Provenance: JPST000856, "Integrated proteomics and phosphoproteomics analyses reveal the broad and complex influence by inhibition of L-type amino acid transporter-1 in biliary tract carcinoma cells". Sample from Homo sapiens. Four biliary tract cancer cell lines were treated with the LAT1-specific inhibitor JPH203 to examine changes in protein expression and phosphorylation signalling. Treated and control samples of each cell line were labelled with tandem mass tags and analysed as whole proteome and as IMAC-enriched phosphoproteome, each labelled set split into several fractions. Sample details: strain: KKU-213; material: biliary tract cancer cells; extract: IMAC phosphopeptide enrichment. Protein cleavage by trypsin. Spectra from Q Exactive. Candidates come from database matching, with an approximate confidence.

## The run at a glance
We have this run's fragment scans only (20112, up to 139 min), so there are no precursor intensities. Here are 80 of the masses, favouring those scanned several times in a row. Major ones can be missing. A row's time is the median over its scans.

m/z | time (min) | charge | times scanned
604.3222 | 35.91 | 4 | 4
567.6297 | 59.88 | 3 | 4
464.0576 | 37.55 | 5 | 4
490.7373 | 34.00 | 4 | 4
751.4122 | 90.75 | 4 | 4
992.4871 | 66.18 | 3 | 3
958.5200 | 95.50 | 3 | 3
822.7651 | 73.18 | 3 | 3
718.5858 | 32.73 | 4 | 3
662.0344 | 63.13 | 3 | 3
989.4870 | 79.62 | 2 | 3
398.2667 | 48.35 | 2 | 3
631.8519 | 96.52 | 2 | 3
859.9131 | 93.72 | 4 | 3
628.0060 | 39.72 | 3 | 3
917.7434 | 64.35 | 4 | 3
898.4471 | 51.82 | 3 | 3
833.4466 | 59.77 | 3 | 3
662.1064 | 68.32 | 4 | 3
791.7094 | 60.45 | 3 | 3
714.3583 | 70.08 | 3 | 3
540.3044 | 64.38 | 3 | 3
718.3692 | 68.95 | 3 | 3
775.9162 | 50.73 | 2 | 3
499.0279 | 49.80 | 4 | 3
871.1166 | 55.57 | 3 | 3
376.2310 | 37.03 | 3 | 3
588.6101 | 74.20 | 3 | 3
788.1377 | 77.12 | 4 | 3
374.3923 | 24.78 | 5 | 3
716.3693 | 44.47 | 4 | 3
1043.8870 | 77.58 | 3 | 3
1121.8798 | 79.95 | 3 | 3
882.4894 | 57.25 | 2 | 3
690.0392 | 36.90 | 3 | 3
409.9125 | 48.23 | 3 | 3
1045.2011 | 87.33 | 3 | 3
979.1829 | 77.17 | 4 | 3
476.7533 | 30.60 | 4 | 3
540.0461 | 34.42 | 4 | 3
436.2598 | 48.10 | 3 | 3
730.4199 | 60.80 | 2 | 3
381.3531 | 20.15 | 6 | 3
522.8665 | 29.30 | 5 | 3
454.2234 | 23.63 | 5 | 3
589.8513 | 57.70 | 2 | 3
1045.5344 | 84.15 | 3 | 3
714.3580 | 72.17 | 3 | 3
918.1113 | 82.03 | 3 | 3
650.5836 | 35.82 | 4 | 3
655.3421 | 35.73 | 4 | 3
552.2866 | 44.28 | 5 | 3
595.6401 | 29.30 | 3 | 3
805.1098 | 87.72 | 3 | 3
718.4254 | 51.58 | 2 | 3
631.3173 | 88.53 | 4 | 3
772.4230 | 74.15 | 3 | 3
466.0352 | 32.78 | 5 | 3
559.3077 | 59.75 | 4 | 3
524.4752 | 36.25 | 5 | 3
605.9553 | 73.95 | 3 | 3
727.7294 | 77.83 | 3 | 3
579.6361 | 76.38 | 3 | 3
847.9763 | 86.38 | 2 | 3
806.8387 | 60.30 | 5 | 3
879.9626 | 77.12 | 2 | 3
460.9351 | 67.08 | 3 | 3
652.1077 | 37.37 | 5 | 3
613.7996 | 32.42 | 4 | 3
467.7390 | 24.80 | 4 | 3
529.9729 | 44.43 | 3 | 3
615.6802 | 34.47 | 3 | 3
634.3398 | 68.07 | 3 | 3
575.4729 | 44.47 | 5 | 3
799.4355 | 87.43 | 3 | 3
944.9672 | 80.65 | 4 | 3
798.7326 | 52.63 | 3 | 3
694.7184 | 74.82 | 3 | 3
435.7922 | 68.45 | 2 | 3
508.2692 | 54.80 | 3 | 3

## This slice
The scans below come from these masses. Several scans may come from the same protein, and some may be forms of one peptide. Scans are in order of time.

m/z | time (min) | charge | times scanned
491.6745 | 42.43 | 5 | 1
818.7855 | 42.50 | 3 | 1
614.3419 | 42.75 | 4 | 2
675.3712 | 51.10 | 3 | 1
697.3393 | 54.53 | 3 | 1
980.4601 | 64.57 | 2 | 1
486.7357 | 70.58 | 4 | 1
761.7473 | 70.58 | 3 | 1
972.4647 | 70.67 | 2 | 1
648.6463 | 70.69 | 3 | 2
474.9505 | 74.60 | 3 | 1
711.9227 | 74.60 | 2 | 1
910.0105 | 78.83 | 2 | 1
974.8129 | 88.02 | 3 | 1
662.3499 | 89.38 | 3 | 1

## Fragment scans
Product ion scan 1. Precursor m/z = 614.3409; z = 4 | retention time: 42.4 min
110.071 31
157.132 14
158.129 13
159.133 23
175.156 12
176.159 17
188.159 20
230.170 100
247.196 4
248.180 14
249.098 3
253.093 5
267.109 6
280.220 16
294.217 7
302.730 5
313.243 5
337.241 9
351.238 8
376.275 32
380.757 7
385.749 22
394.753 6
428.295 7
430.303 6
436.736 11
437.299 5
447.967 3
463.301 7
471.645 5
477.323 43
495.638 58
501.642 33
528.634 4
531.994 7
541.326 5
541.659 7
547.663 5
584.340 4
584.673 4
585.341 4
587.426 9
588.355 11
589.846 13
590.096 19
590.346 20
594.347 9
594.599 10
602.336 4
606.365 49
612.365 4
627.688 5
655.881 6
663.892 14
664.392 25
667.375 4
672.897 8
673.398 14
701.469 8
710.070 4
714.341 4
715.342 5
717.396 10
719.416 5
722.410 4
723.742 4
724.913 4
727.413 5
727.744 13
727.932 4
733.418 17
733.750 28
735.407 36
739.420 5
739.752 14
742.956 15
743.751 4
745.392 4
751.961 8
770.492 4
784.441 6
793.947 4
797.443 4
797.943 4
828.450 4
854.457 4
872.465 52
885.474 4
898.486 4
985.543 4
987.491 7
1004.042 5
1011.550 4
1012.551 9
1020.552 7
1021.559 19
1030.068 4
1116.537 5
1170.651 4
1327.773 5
Top hit: (tmt)-K(tmt)NS(ph)LK(tmt)EDHEETK(tmt)
Confidence in the match: 99%
Source protein: Sodium-dependent phosphate transporter 1 (SLC20A1, Q8WUM9)
Fragment assignments: 110.071 = imm H; 230.170 = intact tag; 294.217 = b1++; 351.238 = b2++; 376.275 = y1+; 385.749 = b3-H3PO4++; 436.736 = y5++; 477.323 = y2+; 587.426 = b1+; 588.355 = y3-H2O+; 589.846 = precursor-H3PO4++++; 590.096 = precursor-H3PO4++++ isotope; 590.346 = precursor-H3PO4++++ 2nd isotope; 602.336 = K(tmt)ED internal; 606.365 = y3+; 701.469 = b2+; 717.396 = y4-H2O+; 735.407 = y4+; 742.956 = b7-H3PO4++; 770.492 = b3-H3PO4+; 793.947 = y9++; 828.450 = y10-H3PO4++; 854.457 = y5-H2O+; 872.465 = y5+; 885.474 = y11-H3PO4++; 987.491 = y6+; 1116.537 = y7+

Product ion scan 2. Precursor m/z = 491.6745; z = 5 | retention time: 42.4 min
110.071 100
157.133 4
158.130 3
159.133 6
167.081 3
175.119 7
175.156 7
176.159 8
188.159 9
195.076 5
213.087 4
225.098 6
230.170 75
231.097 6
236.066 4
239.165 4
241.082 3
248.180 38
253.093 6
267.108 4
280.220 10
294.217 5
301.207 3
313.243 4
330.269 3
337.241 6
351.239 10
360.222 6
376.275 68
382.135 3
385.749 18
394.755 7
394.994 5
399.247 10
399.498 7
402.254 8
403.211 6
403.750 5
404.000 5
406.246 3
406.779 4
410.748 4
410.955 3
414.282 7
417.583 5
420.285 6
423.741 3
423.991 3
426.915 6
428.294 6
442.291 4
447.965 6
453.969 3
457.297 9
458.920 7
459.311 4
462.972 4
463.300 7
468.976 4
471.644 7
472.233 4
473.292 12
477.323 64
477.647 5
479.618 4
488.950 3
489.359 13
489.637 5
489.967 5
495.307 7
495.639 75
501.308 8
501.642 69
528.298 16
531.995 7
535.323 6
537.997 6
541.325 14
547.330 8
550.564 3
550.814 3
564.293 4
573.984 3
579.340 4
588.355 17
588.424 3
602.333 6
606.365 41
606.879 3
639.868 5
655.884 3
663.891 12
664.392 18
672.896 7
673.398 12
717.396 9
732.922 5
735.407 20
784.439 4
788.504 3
The same neutral mass as scan 1, at another charge and at about the same time. The peaks in common include scan 1's b1++, b2++, y1+, y2+, y3+ and y4+.
Top hit: (tmt)-K(tmt)NS(ph)LK(tmt)EDHEETK(tmt)
Confidence in the match: 99%
Source protein: Sodium-dependent phosphate transporter 1 (SLC20A1, Q8WUM9)
Fragment assignments: 110.071 = imm H; 230.170 = intact tag; 239.165 = y2++; 294.217 = b1++; 351.239 = b2++; 376.275 = y1+; 382.135 = EDH internal; 385.749 = b3-H3PO4++; 442.291 = b4-H3PO4++; 459.311 = y2-H2O+; 477.323 = y2+; 528.298 = b7+++; 573.984 = b8+++; 588.355 = y3-H2O+; 602.333 = K(tmt)ED internal; 606.365 = y3+; 717.396 = y4-H2O+; 735.407 = y4+

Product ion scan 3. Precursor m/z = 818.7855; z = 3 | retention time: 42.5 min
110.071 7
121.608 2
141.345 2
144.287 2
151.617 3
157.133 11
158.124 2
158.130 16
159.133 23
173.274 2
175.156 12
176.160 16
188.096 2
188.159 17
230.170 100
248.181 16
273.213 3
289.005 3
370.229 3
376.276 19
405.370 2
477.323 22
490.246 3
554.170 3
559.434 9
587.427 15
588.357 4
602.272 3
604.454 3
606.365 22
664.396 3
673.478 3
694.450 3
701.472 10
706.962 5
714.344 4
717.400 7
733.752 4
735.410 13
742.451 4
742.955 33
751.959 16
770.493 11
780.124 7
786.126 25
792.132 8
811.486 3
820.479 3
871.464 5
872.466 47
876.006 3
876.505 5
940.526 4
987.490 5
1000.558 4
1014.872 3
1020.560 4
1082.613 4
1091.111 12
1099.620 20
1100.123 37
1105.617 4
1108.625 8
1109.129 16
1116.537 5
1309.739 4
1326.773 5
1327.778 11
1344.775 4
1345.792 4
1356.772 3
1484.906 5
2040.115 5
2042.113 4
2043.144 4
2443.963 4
The same neutral mass as scan 1, in a different charge state and at about the same time. Shared peaks include scan 1's b2+, y1+, y2+, y3+, y4+, y5+, y6+ and y7+.
Top hit: (tmt)-K(tmt)NS(ph)LK(tmt)EDHEETK(tmt)
Confidence in the match: 99%
Source protein: Sodium-dependent phosphate transporter 1 (SLC20A1, Q8WUM9)
Fragment assignments: 110.071 = imm H; 230.170 = intact tag; 376.276 = y1+; 477.323 = y2+; 559.434 = a1+; 587.427 = b1+; 588.357 = y3-H2O+; 606.365 = y3+; 673.478 = a2+; 701.472 = b2+; 717.400 = y4-H2O+; 735.410 = y4+; 742.955 = b7-H3PO4++; 770.493 = b3-H3PO4+; 786.126 = precursor-H3PO4+++; 811.486 = b8-H3PO4++; 872.466 = y5+; 876.006 = b9-H3PO4++; 876.505 = b9-H3PO4++ isotope; 940.526 = b10-H3PO4++; 987.490 = y6+; 1116.537 = y7+; 1484.906 = b7-H3PO4+

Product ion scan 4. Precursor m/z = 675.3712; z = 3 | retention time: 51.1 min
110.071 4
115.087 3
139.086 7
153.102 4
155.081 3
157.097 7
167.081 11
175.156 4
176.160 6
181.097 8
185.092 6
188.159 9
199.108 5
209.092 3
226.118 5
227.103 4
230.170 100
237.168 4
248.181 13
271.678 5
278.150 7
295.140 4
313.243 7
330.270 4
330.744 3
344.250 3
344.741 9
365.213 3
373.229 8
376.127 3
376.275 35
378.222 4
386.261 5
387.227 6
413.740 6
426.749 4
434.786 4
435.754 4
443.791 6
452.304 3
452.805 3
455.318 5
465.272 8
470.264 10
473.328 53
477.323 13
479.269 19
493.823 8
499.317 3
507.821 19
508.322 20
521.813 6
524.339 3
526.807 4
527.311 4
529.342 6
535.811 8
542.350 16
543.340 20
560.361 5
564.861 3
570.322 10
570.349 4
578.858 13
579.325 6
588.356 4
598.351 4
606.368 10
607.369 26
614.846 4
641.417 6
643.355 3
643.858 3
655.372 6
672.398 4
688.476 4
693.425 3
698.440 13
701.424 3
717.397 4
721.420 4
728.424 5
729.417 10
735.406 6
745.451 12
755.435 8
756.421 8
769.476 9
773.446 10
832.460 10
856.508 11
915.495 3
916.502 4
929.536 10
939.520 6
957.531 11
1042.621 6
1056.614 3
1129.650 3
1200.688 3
Top hit: (tmt)-RASAGTPSLSAGVS(ph)PK(tmt)
Confidence in the match: 99%
Source protein: Histone-lysine N-methyltransferase, H3 lysine-79 specific (DOT1L, Q8TEK3)
Fragment assignments: 230.170 = intact tag; 237.168 = y2++; 271.678 = y3-H3PO4++; 376.275 = y1+; 378.222 = b6-H2O++; 387.227 = b6++; 426.749 = b7-H2O++; 435.754 = b7++; 455.318 = y2-H2O+; 470.264 = b8-H2O++; 473.328 = y2+; 479.269 = b8++; 526.807 = b9-H2O++; 527.311 = b3-NH3+; 535.811 = b9++; 542.350 = y3-H3PO4+; 570.322 = b10-H2O++; 579.325 = b10++; 598.351 = b4-NH3+; 614.846 = b11++; 641.417 = y4-H3PO4+; 643.355 = b12++; 643.858 = b12++ isotope; 655.372 = b5-NH3+; 672.398 = b5+; 698.440 = y5-H3PO4+; 735.406 = y14-H3PO4++; 745.451 = a6+; 755.435 = b6-H2O+; 756.421 = b6-NH3+; 769.476 = y6-H3PO4+; 773.446 = b6+; 856.508 = y7-H3PO4+; 929.536 = a8+; 939.520 = b8-H2O+; 957.531 = b8+

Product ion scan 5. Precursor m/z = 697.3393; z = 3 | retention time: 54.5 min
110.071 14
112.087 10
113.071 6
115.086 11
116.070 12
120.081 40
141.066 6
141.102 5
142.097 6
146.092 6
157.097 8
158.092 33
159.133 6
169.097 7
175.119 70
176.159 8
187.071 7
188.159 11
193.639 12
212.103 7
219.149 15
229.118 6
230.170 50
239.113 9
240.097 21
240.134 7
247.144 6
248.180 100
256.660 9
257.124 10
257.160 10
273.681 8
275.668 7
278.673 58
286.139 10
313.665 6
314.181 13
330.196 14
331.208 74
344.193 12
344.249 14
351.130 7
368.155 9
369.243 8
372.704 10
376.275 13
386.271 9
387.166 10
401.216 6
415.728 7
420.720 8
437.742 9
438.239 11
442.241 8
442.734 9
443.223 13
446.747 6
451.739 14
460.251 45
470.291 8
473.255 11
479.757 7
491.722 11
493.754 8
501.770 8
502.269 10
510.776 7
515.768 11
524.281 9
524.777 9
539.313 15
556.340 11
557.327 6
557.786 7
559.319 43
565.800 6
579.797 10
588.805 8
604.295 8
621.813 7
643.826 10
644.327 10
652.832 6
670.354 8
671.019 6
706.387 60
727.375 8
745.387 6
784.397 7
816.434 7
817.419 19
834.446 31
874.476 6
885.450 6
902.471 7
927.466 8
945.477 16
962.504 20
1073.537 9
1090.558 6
Top hit: (tmt)-RTS(ph)MGGTQQQFVEGVR
Confidence in the match: 95%
Source protein: Catenin beta-1 (CTNNB1, P35222)
Fragment assignments: 112.087 = imm R-NH3; 120.081 = imm F; 157.097 = GV internal; 158.092 = y1-NH3+; 175.119 = y1+; 187.071 = EG internal; 193.639 = b1++; 219.149 = FV-CO internal; 229.118 = VE internal; 230.170 = intact tag; 247.144 = FV internal; 257.124 = QQ internal; 257.160 = y2-NH3+; 278.673 = b3-H3PO4++; 286.139 = VEG internal; 314.181 = y3-NH3+; 331.208 = y3+; 344.193 = b4-H3PO4++; 372.704 = b5-H3PO4++; 386.271 = b1+; 401.216 = b6-H3PO4++; 442.241 = y4-H2O+; 443.223 = y4-NH3+; 451.739 = b7-H3PO4++; 460.251 = y4+; 470.291 = b2-NH3+; 491.722 = b7-H2O++; 515.768 = b8-H3PO4++; 556.340 = b3-H3PO4+; 559.319 = y5+; 579.797 = b9-H3PO4++; 643.826 = b10-H3PO4++; 644.327 = y12-H2O++; 706.387 = y6+; 816.434 = y7-H2O+; 817.419 = y7-NH3+; 834.446 = y7+; 902.471 = b7-H3PO4+; 945.477 = y8-NH3+; 962.504 = y8+; 1073.537 = y9-NH3+; 1090.558 = y9+

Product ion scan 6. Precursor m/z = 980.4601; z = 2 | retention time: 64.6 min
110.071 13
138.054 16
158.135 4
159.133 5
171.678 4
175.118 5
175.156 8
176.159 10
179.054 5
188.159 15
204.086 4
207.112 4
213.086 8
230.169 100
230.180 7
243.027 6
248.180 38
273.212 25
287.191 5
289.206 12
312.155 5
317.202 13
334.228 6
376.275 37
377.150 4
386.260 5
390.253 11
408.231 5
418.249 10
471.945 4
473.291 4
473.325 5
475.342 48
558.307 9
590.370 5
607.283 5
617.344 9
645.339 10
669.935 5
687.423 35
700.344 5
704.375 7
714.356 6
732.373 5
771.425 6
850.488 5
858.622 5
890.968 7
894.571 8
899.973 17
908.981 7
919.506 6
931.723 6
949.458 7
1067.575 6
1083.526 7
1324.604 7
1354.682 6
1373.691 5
Top hit: (tmt)-STM(ox)GSSFS(ph)YPDVK(tmt)
Confidence in the match: 50%
Next best: (tmt)-STM(ox)GS(ph)SFSYPDVK(tmt) [30%]; (tmt)-STM(ox)GSS(ph)FSYPDVK(tmt) [15%]
Localization is not certain.
Source protein: Keratinocyte differentiation factor 1 (KDF1, Q8NAX2) (or a close relative)
Fragment assignments (best match): 230.169 = intact tag; 289.206 = a1+; 312.155 = PDV internal; 317.202 = b1+; 376.275 = y1+; 390.253 = a2+; 418.249 = b2+; 475.342 = y2+; 558.307 = b4-CH4SO+; 590.370 = y3+; 645.339 = b5-CH4SO+; 687.423 = y4+; 732.373 = b6-CH4SO+; 850.488 = y5+; 919.506 = y6-H3PO4+

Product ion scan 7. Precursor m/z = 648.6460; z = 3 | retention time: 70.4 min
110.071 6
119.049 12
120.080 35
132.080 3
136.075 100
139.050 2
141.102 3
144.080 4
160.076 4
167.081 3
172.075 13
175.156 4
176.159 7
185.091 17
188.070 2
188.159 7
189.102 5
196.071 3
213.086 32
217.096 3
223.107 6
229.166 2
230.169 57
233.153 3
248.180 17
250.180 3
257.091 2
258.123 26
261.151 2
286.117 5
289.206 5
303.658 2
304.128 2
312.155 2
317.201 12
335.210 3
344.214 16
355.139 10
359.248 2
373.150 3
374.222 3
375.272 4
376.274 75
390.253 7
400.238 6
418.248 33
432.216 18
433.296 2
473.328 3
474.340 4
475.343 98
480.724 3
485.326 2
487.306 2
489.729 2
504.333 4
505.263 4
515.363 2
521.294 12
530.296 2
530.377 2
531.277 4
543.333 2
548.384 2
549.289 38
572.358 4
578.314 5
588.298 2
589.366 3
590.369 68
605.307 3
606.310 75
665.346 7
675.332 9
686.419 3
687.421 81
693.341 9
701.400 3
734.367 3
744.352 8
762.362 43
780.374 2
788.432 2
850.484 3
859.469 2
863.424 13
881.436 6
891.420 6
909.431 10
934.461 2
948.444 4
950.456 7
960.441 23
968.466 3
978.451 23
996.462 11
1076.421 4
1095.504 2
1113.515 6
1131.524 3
Top hit: (tmt)-STMGSS(ph)FSYPDVK(tmt)
Confidence in the match: 60%
Next best: (tmt)-STMGSSFS(ph)YPDVK(tmt) [35%]
Localization is not certain.
Source protein: Keratinocyte differentiation factor 1 (KDF1, Q8NAX2) (or a close relative)
Fragment assignments (best match): 120.080 = imm F; 136.075 = imm Y; 185.091 = PD-CO internal; 213.086 = PD internal; 230.169 = intact tag; 289.206 = a1+; 312.155 = PDV internal; 317.201 = b1+; 335.210 = y4-H2O++; 344.214 = y4++; 359.248 = y1-NH3+; 376.274 = y1+; 390.253 = a2+; 400.238 = b2-H2O+; 418.248 = b2+; 475.343 = y2+; 521.294 = a3+; 531.277 = b3-H2O+; 549.289 = b3+; 572.358 = y3-H2O+; 578.314 = a4+; 588.298 = b4-H2O+; 590.369 = y3+; 606.310 = b4+; 665.346 = a5+; 675.332 = b5-H2O+; 687.421 = y4+; 693.341 = b5+; 762.362 = b6-H3PO4+; 850.484 = y5+; 909.431 = b7-H3PO4+; 996.462 = b8-H3PO4+; 1076.421 = b8-H2O+

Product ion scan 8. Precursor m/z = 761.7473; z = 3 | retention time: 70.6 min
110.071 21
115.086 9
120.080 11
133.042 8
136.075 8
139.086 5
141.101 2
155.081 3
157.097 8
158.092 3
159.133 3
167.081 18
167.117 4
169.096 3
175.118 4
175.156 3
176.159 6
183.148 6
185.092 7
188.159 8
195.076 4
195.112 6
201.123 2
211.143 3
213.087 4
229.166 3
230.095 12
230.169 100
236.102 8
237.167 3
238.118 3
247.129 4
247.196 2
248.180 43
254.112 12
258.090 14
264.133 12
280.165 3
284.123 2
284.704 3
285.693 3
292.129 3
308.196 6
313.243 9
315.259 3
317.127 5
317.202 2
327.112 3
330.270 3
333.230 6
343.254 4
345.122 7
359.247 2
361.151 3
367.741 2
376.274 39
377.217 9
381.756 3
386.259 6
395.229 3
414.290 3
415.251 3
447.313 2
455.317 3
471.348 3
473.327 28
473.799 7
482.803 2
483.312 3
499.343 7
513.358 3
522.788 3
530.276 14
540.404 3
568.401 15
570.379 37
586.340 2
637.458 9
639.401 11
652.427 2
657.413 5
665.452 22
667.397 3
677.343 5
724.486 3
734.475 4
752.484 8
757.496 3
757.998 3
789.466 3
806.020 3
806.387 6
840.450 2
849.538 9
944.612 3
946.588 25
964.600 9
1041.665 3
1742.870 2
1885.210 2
Top hit: (ac)-TSPC(cam)SPPLK(tmt)PPIS(ph)PPK(tmt)
Confidence in the match: 99%
Source protein: Actin maturation protease (ACTMAP, Q5BKX5)
Fragment assignments: 133.042 = imm C(cam); 213.087 = b2-H2O+; 230.169 = intact tag; 237.167 = y2++; 285.693 = y3++; 308.196 = PPL internal; 327.112 = SPC(cam)-H2O internal; 345.122 = SPC(cam) internal; 359.247 = y1-NH3+; 376.274 = y1+; 395.229 = SPPL internal; 455.317 = y2-H2O+; 473.327 = y2+; 473.799 = y7-H3PO4++; 522.788 = y7++; 568.401 = PLK(tmt) internal; 570.379 = y3+; 639.401 = y4-H3PO4+; 652.427 = y8-H3PO4++; 665.452 = PPLK(tmt) internal; 752.484 = y5-H3PO4+; 757.496 = y10-H3PO4++; 757.998 = y10-H3PO4++ isotope; 806.020 = y11-H3PO4++; 849.538 = y6-H3PO4+; 946.588 = y7-H3PO4+

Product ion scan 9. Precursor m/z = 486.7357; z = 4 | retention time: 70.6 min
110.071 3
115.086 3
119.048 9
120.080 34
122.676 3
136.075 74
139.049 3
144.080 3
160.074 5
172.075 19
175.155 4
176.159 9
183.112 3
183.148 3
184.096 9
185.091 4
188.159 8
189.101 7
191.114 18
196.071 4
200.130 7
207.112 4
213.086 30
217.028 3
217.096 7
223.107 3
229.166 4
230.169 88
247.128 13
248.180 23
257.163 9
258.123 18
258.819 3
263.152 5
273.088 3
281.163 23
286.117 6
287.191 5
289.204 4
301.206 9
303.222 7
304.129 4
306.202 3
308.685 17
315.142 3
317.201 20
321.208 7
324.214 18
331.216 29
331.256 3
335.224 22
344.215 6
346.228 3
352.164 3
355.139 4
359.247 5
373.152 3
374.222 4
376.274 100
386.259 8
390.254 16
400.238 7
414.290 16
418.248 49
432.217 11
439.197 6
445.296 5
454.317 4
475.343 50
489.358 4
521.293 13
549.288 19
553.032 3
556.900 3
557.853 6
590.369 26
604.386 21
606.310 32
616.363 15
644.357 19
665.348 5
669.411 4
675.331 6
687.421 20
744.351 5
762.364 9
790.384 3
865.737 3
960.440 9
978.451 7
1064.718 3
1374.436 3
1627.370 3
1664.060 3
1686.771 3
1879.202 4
Top hit: (tmt)-STMGS(ph)SFSYPDVK(tmt)
Confidence in the match: 35%
Next best: (tmt)-STMGSS(ph)FSYPDVK(tmt) [30%]; (tmt)-STMGSSFS(ph)YPDVK(tmt) [25%]; (tmt)-STMGSSFSY(ph)PDVK(tmt) [5%]
Localization is not certain.
Source protein: Keratinocyte differentiation factor 1 (KDF1, Q8NAX2) (or a close relative)
Fragment assignments (best match): 120.080 = imm F; 136.075 = imm Y; 185.091 = PD-CO internal; 213.086 = PD internal; 230.169 = intact tag; 289.204 = a1+; 317.201 = b1+; 344.215 = y4++; 359.247 = y1-NH3+; 376.274 = y1+; 390.254 = a2+; 400.238 = b2-H2O+; 418.248 = b2+; 475.343 = y2+; 521.293 = a3+; 549.288 = b3+; 590.369 = y3+; 606.310 = b4+; 669.411 = y4-H2O+; 675.331 = b5-H3PO4+; 687.421 = y4+; 762.364 = b6-H3PO4+

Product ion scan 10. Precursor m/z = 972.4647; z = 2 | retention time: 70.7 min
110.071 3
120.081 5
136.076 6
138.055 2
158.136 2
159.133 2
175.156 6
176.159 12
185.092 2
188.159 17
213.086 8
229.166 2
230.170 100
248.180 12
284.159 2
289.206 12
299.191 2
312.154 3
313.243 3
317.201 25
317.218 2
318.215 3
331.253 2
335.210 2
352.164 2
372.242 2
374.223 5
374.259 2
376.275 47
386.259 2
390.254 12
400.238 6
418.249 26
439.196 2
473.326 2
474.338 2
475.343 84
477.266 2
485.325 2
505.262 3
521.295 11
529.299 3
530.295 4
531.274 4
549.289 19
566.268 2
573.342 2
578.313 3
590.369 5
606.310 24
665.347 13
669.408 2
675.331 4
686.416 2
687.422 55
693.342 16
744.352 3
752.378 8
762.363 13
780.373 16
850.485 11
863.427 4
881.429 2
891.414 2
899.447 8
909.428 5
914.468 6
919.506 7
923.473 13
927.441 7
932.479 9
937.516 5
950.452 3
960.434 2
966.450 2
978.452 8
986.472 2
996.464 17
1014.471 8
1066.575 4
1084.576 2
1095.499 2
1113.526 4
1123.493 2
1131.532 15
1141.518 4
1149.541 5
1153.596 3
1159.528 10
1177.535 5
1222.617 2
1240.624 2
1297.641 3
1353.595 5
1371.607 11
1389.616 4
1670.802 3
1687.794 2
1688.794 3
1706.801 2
Top hit: (tmt)-STMGSSFS(ph)YPDVK(tmt)
Confidence in the match: 95%
Source protein: Keratinocyte differentiation factor 1 (KDF1, Q8NAX2) (or a close relative)
Fragment assignments: 120.081 = imm F; 136.076 = imm Y; 185.092 = PD-CO internal; 213.086 = PD internal; 230.170 = intact tag; 289.206 = a1+; 312.154 = PDV internal; 317.201 = b1+; 376.275 = y1+; 390.254 = a2+; 400.238 = b2-H2O+; 418.249 = b2+; 475.343 = y2+; 521.295 = a3+; 531.274 = b3-H2O+; 549.289 = b3+; 573.342 = y3-NH3+; 578.313 = a4+; 590.369 = y3+; 606.310 = b4+; 665.347 = a5+; 669.408 = y4-H2O+; 675.331 = b5-H2O+; 687.422 = y4+; 693.342 = b5+; 752.378 = a6+; 762.363 = b6-H2O+; 780.373 = b6+; 850.485 = y5+; 899.447 = a7+; 909.428 = b7-H2O+; 919.506 = y6-H3PO4+; 923.473 = precursor-H3PO4++; 927.441 = b7+; 996.464 = b8-H3PO4+; 1066.575 = y7-H3PO4+; 1153.596 = y8-H3PO4+; 1159.528 = b9-H3PO4+; 1371.607 = b11-H3PO4+

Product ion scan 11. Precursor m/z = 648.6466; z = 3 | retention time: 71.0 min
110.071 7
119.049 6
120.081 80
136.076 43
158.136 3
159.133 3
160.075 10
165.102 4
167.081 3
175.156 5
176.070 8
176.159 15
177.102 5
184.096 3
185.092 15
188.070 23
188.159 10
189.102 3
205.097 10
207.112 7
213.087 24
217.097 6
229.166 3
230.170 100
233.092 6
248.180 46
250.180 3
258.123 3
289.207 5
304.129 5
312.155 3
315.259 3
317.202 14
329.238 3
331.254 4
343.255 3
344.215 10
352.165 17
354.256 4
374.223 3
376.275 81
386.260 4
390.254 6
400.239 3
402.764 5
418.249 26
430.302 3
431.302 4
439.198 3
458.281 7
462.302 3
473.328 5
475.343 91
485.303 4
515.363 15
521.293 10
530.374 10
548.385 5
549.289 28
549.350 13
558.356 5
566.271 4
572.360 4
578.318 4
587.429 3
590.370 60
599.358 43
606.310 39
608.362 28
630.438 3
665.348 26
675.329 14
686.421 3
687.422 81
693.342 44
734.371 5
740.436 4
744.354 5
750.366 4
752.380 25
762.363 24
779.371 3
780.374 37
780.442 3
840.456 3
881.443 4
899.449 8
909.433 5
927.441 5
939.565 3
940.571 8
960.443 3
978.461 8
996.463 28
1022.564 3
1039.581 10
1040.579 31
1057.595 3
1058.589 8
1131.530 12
The same neutral mass as scan 10, in a different charge state and at about the same time. Shared peaks include that scan's b4+, b5+, b6+, b7+, y1+, y2+, y3+ and y4+.
Top hit: (tmt)-STMGSSFS(ph)YPDVK(tmt)
Confidence in the match: 80%
Next best: (tmt)-STMGSSFSY(ph)PDVK(tmt) [15%]
Localization is not certain.
Source protein: Keratinocyte differentiation factor 1 (KDF1, Q8NAX2) (or a close relative)
Fragment assignments (best match): 120.081 = imm F; 136.076 = imm Y; 185.092 = PD-CO internal; 213.087 = PD internal; 230.170 = intact tag; 289.207 = a1+; 312.155 = PDV internal; 317.202 = b1+; 344.215 = y4++; 376.275 = y1+; 390.254 = a2+; 400.239 = b2-H2O+; 418.249 = b2+; 475.343 = y2+; 521.293 = a3+; 549.289 = b3+; 572.360 = y3-H2O+; 578.318 = a4+; 590.370 = y3+; 606.310 = b4+; 665.348 = a5+; 675.329 = b5-H2O+; 687.422 = y4+; 693.342 = b5+; 752.380 = a6+; 762.363 = b6-H2O+; 780.374 = b6+; 899.449 = a7+; 909.433 = b7-H2O+; 927.441 = b7+; 996.463 = b8-H3PO4+

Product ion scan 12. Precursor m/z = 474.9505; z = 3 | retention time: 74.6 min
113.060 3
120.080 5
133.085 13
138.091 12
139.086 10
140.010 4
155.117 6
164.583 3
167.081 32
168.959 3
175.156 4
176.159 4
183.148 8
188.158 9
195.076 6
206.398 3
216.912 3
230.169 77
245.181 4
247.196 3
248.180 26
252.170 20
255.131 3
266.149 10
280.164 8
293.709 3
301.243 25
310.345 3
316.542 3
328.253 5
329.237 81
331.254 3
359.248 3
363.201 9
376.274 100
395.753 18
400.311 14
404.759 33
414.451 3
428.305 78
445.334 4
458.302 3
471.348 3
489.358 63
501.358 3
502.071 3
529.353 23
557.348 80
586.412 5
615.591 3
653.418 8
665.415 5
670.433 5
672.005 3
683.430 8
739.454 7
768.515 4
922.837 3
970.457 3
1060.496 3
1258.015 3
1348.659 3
Top hit: (tmt)-VVELS(ph)PLK(tmt)
Confidence in the match: 99%
Source protein: Histone-lysine N-methyltransferase, H3 lysine-79 specific (DOT1L, Q8TEK3)
Fragment assignments: 230.169 = intact tag; 245.181 = y2++; 293.709 = y3++; 301.243 = a1+; 329.237 = b1+; 359.248 = y1-NH3+; 376.274 = y1+; 400.311 = a2+; 428.305 = b2+; 471.348 = y2-H2O+; 489.358 = y2+; 529.353 = a3+; 557.348 = b3+; 586.412 = y3+; 670.433 = b4+; 739.454 = b5-H3PO4+; 768.515 = y5-H3PO4+

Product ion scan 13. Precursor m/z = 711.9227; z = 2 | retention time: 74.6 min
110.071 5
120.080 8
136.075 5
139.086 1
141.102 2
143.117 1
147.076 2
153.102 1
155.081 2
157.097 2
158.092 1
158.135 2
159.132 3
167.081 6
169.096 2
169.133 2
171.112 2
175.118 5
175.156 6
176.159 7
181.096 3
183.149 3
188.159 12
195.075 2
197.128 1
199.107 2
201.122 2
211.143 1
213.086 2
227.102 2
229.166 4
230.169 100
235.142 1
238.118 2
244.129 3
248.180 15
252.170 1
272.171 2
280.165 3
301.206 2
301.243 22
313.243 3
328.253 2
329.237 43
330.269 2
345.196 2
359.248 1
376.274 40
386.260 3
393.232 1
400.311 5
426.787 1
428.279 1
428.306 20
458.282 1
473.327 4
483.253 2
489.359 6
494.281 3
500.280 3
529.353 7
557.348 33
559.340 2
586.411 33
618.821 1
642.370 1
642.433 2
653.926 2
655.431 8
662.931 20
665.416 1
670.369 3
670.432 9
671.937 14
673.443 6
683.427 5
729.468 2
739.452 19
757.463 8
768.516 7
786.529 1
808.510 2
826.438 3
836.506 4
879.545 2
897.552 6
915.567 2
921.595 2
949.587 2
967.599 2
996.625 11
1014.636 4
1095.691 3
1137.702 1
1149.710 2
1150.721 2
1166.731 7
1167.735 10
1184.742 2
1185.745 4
The same neutral mass as scan 12, in a different charge state and at about the same time. Shared peaks include that scan's b1+, b2+, b3+, b4+, y1+, y2+ and y3+.
Top hit: (tmt)-VVELS(ph)PLK(tmt)
Confidence in the match: 99%
Source protein: Histone-lysine N-methyltransferase, H3 lysine-79 specific (DOT1L, Q8TEK3)
Fragment assignments: 183.149 = PL-CO internal; 211.143 = PL internal; 230.169 = intact tag; 301.243 = a1+; 329.237 = b1+; 359.248 = y1-NH3+; 376.274 = y1+; 400.311 = a2+; 428.306 = b2+; 489.359 = y2+; 529.353 = a3+; 557.348 = b3+; 586.411 = y3+; 642.433 = a4+; 655.431 = y4-H3PO4+; 662.931 = precursor-H3PO4++; 670.432 = b4+; 739.452 = b5-H3PO4+; 768.516 = y5-H3PO4+; 836.506 = b6-H3PO4+; 897.552 = y6-H3PO4+; 949.587 = b7-H3PO4+; 996.625 = y7-H3PO4+

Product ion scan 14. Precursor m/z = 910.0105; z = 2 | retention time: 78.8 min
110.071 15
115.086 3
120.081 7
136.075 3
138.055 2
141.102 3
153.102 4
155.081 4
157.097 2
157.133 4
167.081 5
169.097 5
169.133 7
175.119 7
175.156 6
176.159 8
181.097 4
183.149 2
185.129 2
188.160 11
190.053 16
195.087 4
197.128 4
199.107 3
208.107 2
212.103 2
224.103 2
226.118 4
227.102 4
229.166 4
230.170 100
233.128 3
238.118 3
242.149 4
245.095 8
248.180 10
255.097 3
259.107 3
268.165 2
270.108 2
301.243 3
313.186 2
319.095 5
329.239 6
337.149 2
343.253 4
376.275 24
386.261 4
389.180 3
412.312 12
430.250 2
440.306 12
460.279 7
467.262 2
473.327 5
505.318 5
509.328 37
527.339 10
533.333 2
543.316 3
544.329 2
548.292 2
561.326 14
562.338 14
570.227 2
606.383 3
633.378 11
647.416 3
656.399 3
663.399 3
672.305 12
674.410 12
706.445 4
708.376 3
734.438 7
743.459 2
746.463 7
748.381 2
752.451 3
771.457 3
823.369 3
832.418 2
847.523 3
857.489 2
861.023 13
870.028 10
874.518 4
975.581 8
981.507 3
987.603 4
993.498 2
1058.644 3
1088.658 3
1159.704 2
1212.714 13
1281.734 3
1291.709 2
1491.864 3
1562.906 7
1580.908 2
Top hit: (tmt)-PLS(ph)PGALQLAGEK(tmt)
Confidence in the match: 99%
Source protein: Histone-lysine N-methyltransferase, H3 lysine-79 specific (DOT1L, Q8TEK3)
Fragment assignments: 226.118 = PGA internal; 230.170 = intact tag; 242.149 = GAL internal; 313.186 = ALQ internal; 376.275 = y1+; 412.312 = a2+; 440.306 = b2+; 467.262 = PGALQ internal; 505.318 = y2+; 509.328 = b3-H3PO4+; 544.329 = y3-H2O+; 562.338 = y3+; 606.383 = b4-H3PO4+; 633.378 = y4+; 663.399 = b5-H3PO4+; 734.438 = b6-H3PO4+; 746.463 = y5+; 832.418 = b6+; 847.523 = b7-H3PO4+; 857.489 = y6-NH3+; 861.023 = precursor-H3PO4++; 874.518 = y6+; 975.581 = b8-H3PO4+; 987.603 = y7+; 1058.644 = y8+; 1088.658 = b9-H3PO4+; 1159.704 = b10-H3PO4+; 1212.714 = y10+; 1281.734 = y11-H3PO4+

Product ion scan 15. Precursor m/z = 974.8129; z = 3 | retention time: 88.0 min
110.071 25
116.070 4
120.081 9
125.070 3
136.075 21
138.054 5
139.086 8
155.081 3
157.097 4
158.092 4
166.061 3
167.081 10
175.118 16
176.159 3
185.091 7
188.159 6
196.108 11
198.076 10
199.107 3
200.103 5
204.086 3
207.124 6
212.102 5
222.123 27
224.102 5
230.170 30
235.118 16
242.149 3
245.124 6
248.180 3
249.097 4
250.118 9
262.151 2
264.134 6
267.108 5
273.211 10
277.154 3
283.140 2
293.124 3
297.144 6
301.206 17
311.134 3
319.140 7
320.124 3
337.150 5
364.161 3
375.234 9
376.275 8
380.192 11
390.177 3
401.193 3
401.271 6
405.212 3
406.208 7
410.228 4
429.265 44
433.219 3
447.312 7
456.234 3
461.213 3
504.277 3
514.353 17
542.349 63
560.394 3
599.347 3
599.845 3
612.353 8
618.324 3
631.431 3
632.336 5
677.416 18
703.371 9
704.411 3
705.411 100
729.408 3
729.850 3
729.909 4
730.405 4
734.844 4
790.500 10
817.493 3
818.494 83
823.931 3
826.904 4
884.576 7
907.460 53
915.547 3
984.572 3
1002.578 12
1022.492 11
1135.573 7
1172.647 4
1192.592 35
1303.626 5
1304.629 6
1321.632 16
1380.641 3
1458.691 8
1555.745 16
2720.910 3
Top hit: (tmt)-AQLYLPSTS(ph)PPHEGLDGFAQELSR
Confidence in the match: 80%
Next best: (tmt)-AQLYLPST(ph)SPPHEGLDGFAQELSR [20%]
Localization is not certain.
Source protein: Centrobin (CNTROB, Q8N137)
Fragment assignments (best match): 110.071 = imm H; 120.081 = imm F; 136.075 = imm Y; 157.097 = PS-CO internal; 158.092 = y1-NH3+; 167.081 = PS-H2O internal; 175.118 = y1+; 185.091 = PS internal; 200.103 = AQ internal; 207.124 = PH-CO internal; 230.170 = intact tag; 235.118 = PH internal; 242.149 = QL internal; 245.124 = y2-NH3+; 249.097 = HE-H2O internal; 262.151 = y2+; 267.108 = HE internal; 273.211 = a1+; 277.154 = LY internal; 301.206 = b1+; 320.124 = DGF internal; 364.161 = PHE internal; 375.234 = y3+; 401.271 = a2+; 405.212 = QLY internal; 429.265 = b2+; 461.213 = PPHE internal; 504.277 = y4+; 514.353 = a3+; 542.349 = b3+; 632.336 = y5+; 677.416 = a4+; 703.371 = y6+; 705.411 = b4+; 729.850 = y13++; 790.500 = a5+; 818.494 = b5+; 826.904 = y15++; 907.460 = y8+; 915.547 = b6+; 984.572 = b7-H2O+; 1002.578 = b7+; 1022.492 = y9+; 1135.573 = y10+; 1172.647 = b9-H3PO4+; 1192.592 = y11+; 1303.626 = y12-H2O+; 1304.629 = y12-H2O+ isotope; 1321.632 = y12+; 1458.691 = y13+; 1555.745 = y14+

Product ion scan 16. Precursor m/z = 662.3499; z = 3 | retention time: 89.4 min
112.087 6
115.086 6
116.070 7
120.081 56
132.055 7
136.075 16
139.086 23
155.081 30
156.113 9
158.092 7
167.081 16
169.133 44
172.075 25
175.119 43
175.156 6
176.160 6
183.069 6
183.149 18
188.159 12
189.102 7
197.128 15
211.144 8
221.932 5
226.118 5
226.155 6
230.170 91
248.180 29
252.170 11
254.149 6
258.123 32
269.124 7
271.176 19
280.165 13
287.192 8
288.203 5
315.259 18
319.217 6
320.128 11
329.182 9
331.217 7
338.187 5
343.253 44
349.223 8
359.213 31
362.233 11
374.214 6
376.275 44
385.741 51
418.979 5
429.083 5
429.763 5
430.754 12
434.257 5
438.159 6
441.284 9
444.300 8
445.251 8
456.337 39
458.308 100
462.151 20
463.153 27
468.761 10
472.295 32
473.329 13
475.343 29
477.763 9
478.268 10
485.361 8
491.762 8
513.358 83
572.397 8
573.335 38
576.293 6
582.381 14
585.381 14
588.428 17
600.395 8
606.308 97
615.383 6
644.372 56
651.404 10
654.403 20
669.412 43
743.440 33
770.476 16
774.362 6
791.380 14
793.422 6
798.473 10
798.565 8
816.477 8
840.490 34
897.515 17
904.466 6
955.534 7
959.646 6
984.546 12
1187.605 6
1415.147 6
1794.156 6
Top hit: (tmt)-LLGSS(ph)FSSGPVADGIIR
Confidence in the match: 65%
Next best: (tmt)-LLGSSFS(ph)SGPVADGIIR [25%]; (tmt)-LLGS(ph)SFSSGPVADGIIR [5%]
Localization is not certain.
Source protein: Protein sprouty homolog 2 (SPRY2, O43597)
Fragment assignments (best match): 112.087 = imm R-NH3; 120.081 = imm F; 158.092 = y1-NH3+; 175.119 = y1+; 230.170 = intact tag; 254.149 = GPV internal; 271.176 = y2-NH3+; 288.203 = y2+; 315.259 = a1+; 343.253 = b1+; 441.284 = y4-NH3+; 456.337 = b2+; 458.308 = y4+; 485.361 = a3+; 513.358 = b3+; 572.397 = a4+; 573.335 = y5+; 582.381 = b4-H2O+; 600.395 = b4+; 644.372 = y6+; 669.412 = b5-H3PO4+; 743.440 = y7+; 816.477 = b6-H3PO4+; 840.490 = y8+; 897.515 = y9+; 984.546 = y10+

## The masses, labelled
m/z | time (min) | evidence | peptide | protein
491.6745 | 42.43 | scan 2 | (tmt)-K(tmt)NS(ph)LK(tmt)EDHEETK(tmt) | SLC20A1
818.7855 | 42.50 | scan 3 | (tmt)-K(tmt)NS(ph)LK(tmt)EDHEETK(tmt) | SLC20A1
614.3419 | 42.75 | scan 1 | (tmt)-K(tmt)NS(ph)LK(tmt)EDHEETK(tmt) | SLC20A1
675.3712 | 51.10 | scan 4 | (tmt)-RASAGTPSLSAGVS(ph)PK(tmt) | DOT1L
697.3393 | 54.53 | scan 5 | (tmt)-RTS(ph)MGGTQQQFVEGVR | CTNNB1
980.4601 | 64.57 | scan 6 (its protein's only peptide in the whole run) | (tmt)-STM(ox)GSSFS(ph)YPDVK(tmt) (site uncertain) | KDF1 (or a close relative) (rests on one peptide)
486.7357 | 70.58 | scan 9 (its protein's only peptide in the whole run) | (tmt)-STMGS(ph)SFSYPDVK(tmt) (site uncertain) | KDF1 (or a close relative) (rests on one peptide)
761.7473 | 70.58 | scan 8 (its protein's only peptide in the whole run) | (ac)-TSPC(cam)SPPLK(tmt)PPIS(ph)PPK(tmt) | ACTMAP (rests on one peptide)
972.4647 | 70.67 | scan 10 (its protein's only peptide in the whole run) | (tmt)-STMGSSFS(ph)YPDVK(tmt) | KDF1 (or a close relative) (rests on one peptide)
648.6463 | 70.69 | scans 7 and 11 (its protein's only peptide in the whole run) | (tmt)-STMGSSFS(ph)YPDVK(tmt) (site uncertain) | KDF1 (or a close relative) (rests on one peptide)
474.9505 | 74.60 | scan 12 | (tmt)-VVELS(ph)PLK(tmt) | DOT1L
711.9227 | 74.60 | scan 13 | (tmt)-VVELS(ph)PLK(tmt) | DOT1L
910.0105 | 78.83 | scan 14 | (tmt)-PLS(ph)PGALQLAGEK(tmt) | DOT1L
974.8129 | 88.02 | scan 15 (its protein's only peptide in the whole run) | (tmt)-AQLYLPSTS(ph)PPHEGLDGFAQELSR (site uncertain) | CNTROB (rests on one peptide)
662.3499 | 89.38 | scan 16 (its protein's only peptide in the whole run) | (tmt)-LLGSS(ph)FSSGPVADGIIR (site uncertain) | SPRY2 (rests on one peptide)

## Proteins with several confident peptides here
- Scans 4, 12, 13 and 14: 3 peptides of Histone-lysine N-methyltransferase, H3 lysine-79 specific (DOT1L, Q8TEK3). These scans cover residues 293-300, 832-844 and 1091-1106 of its 1537 residues.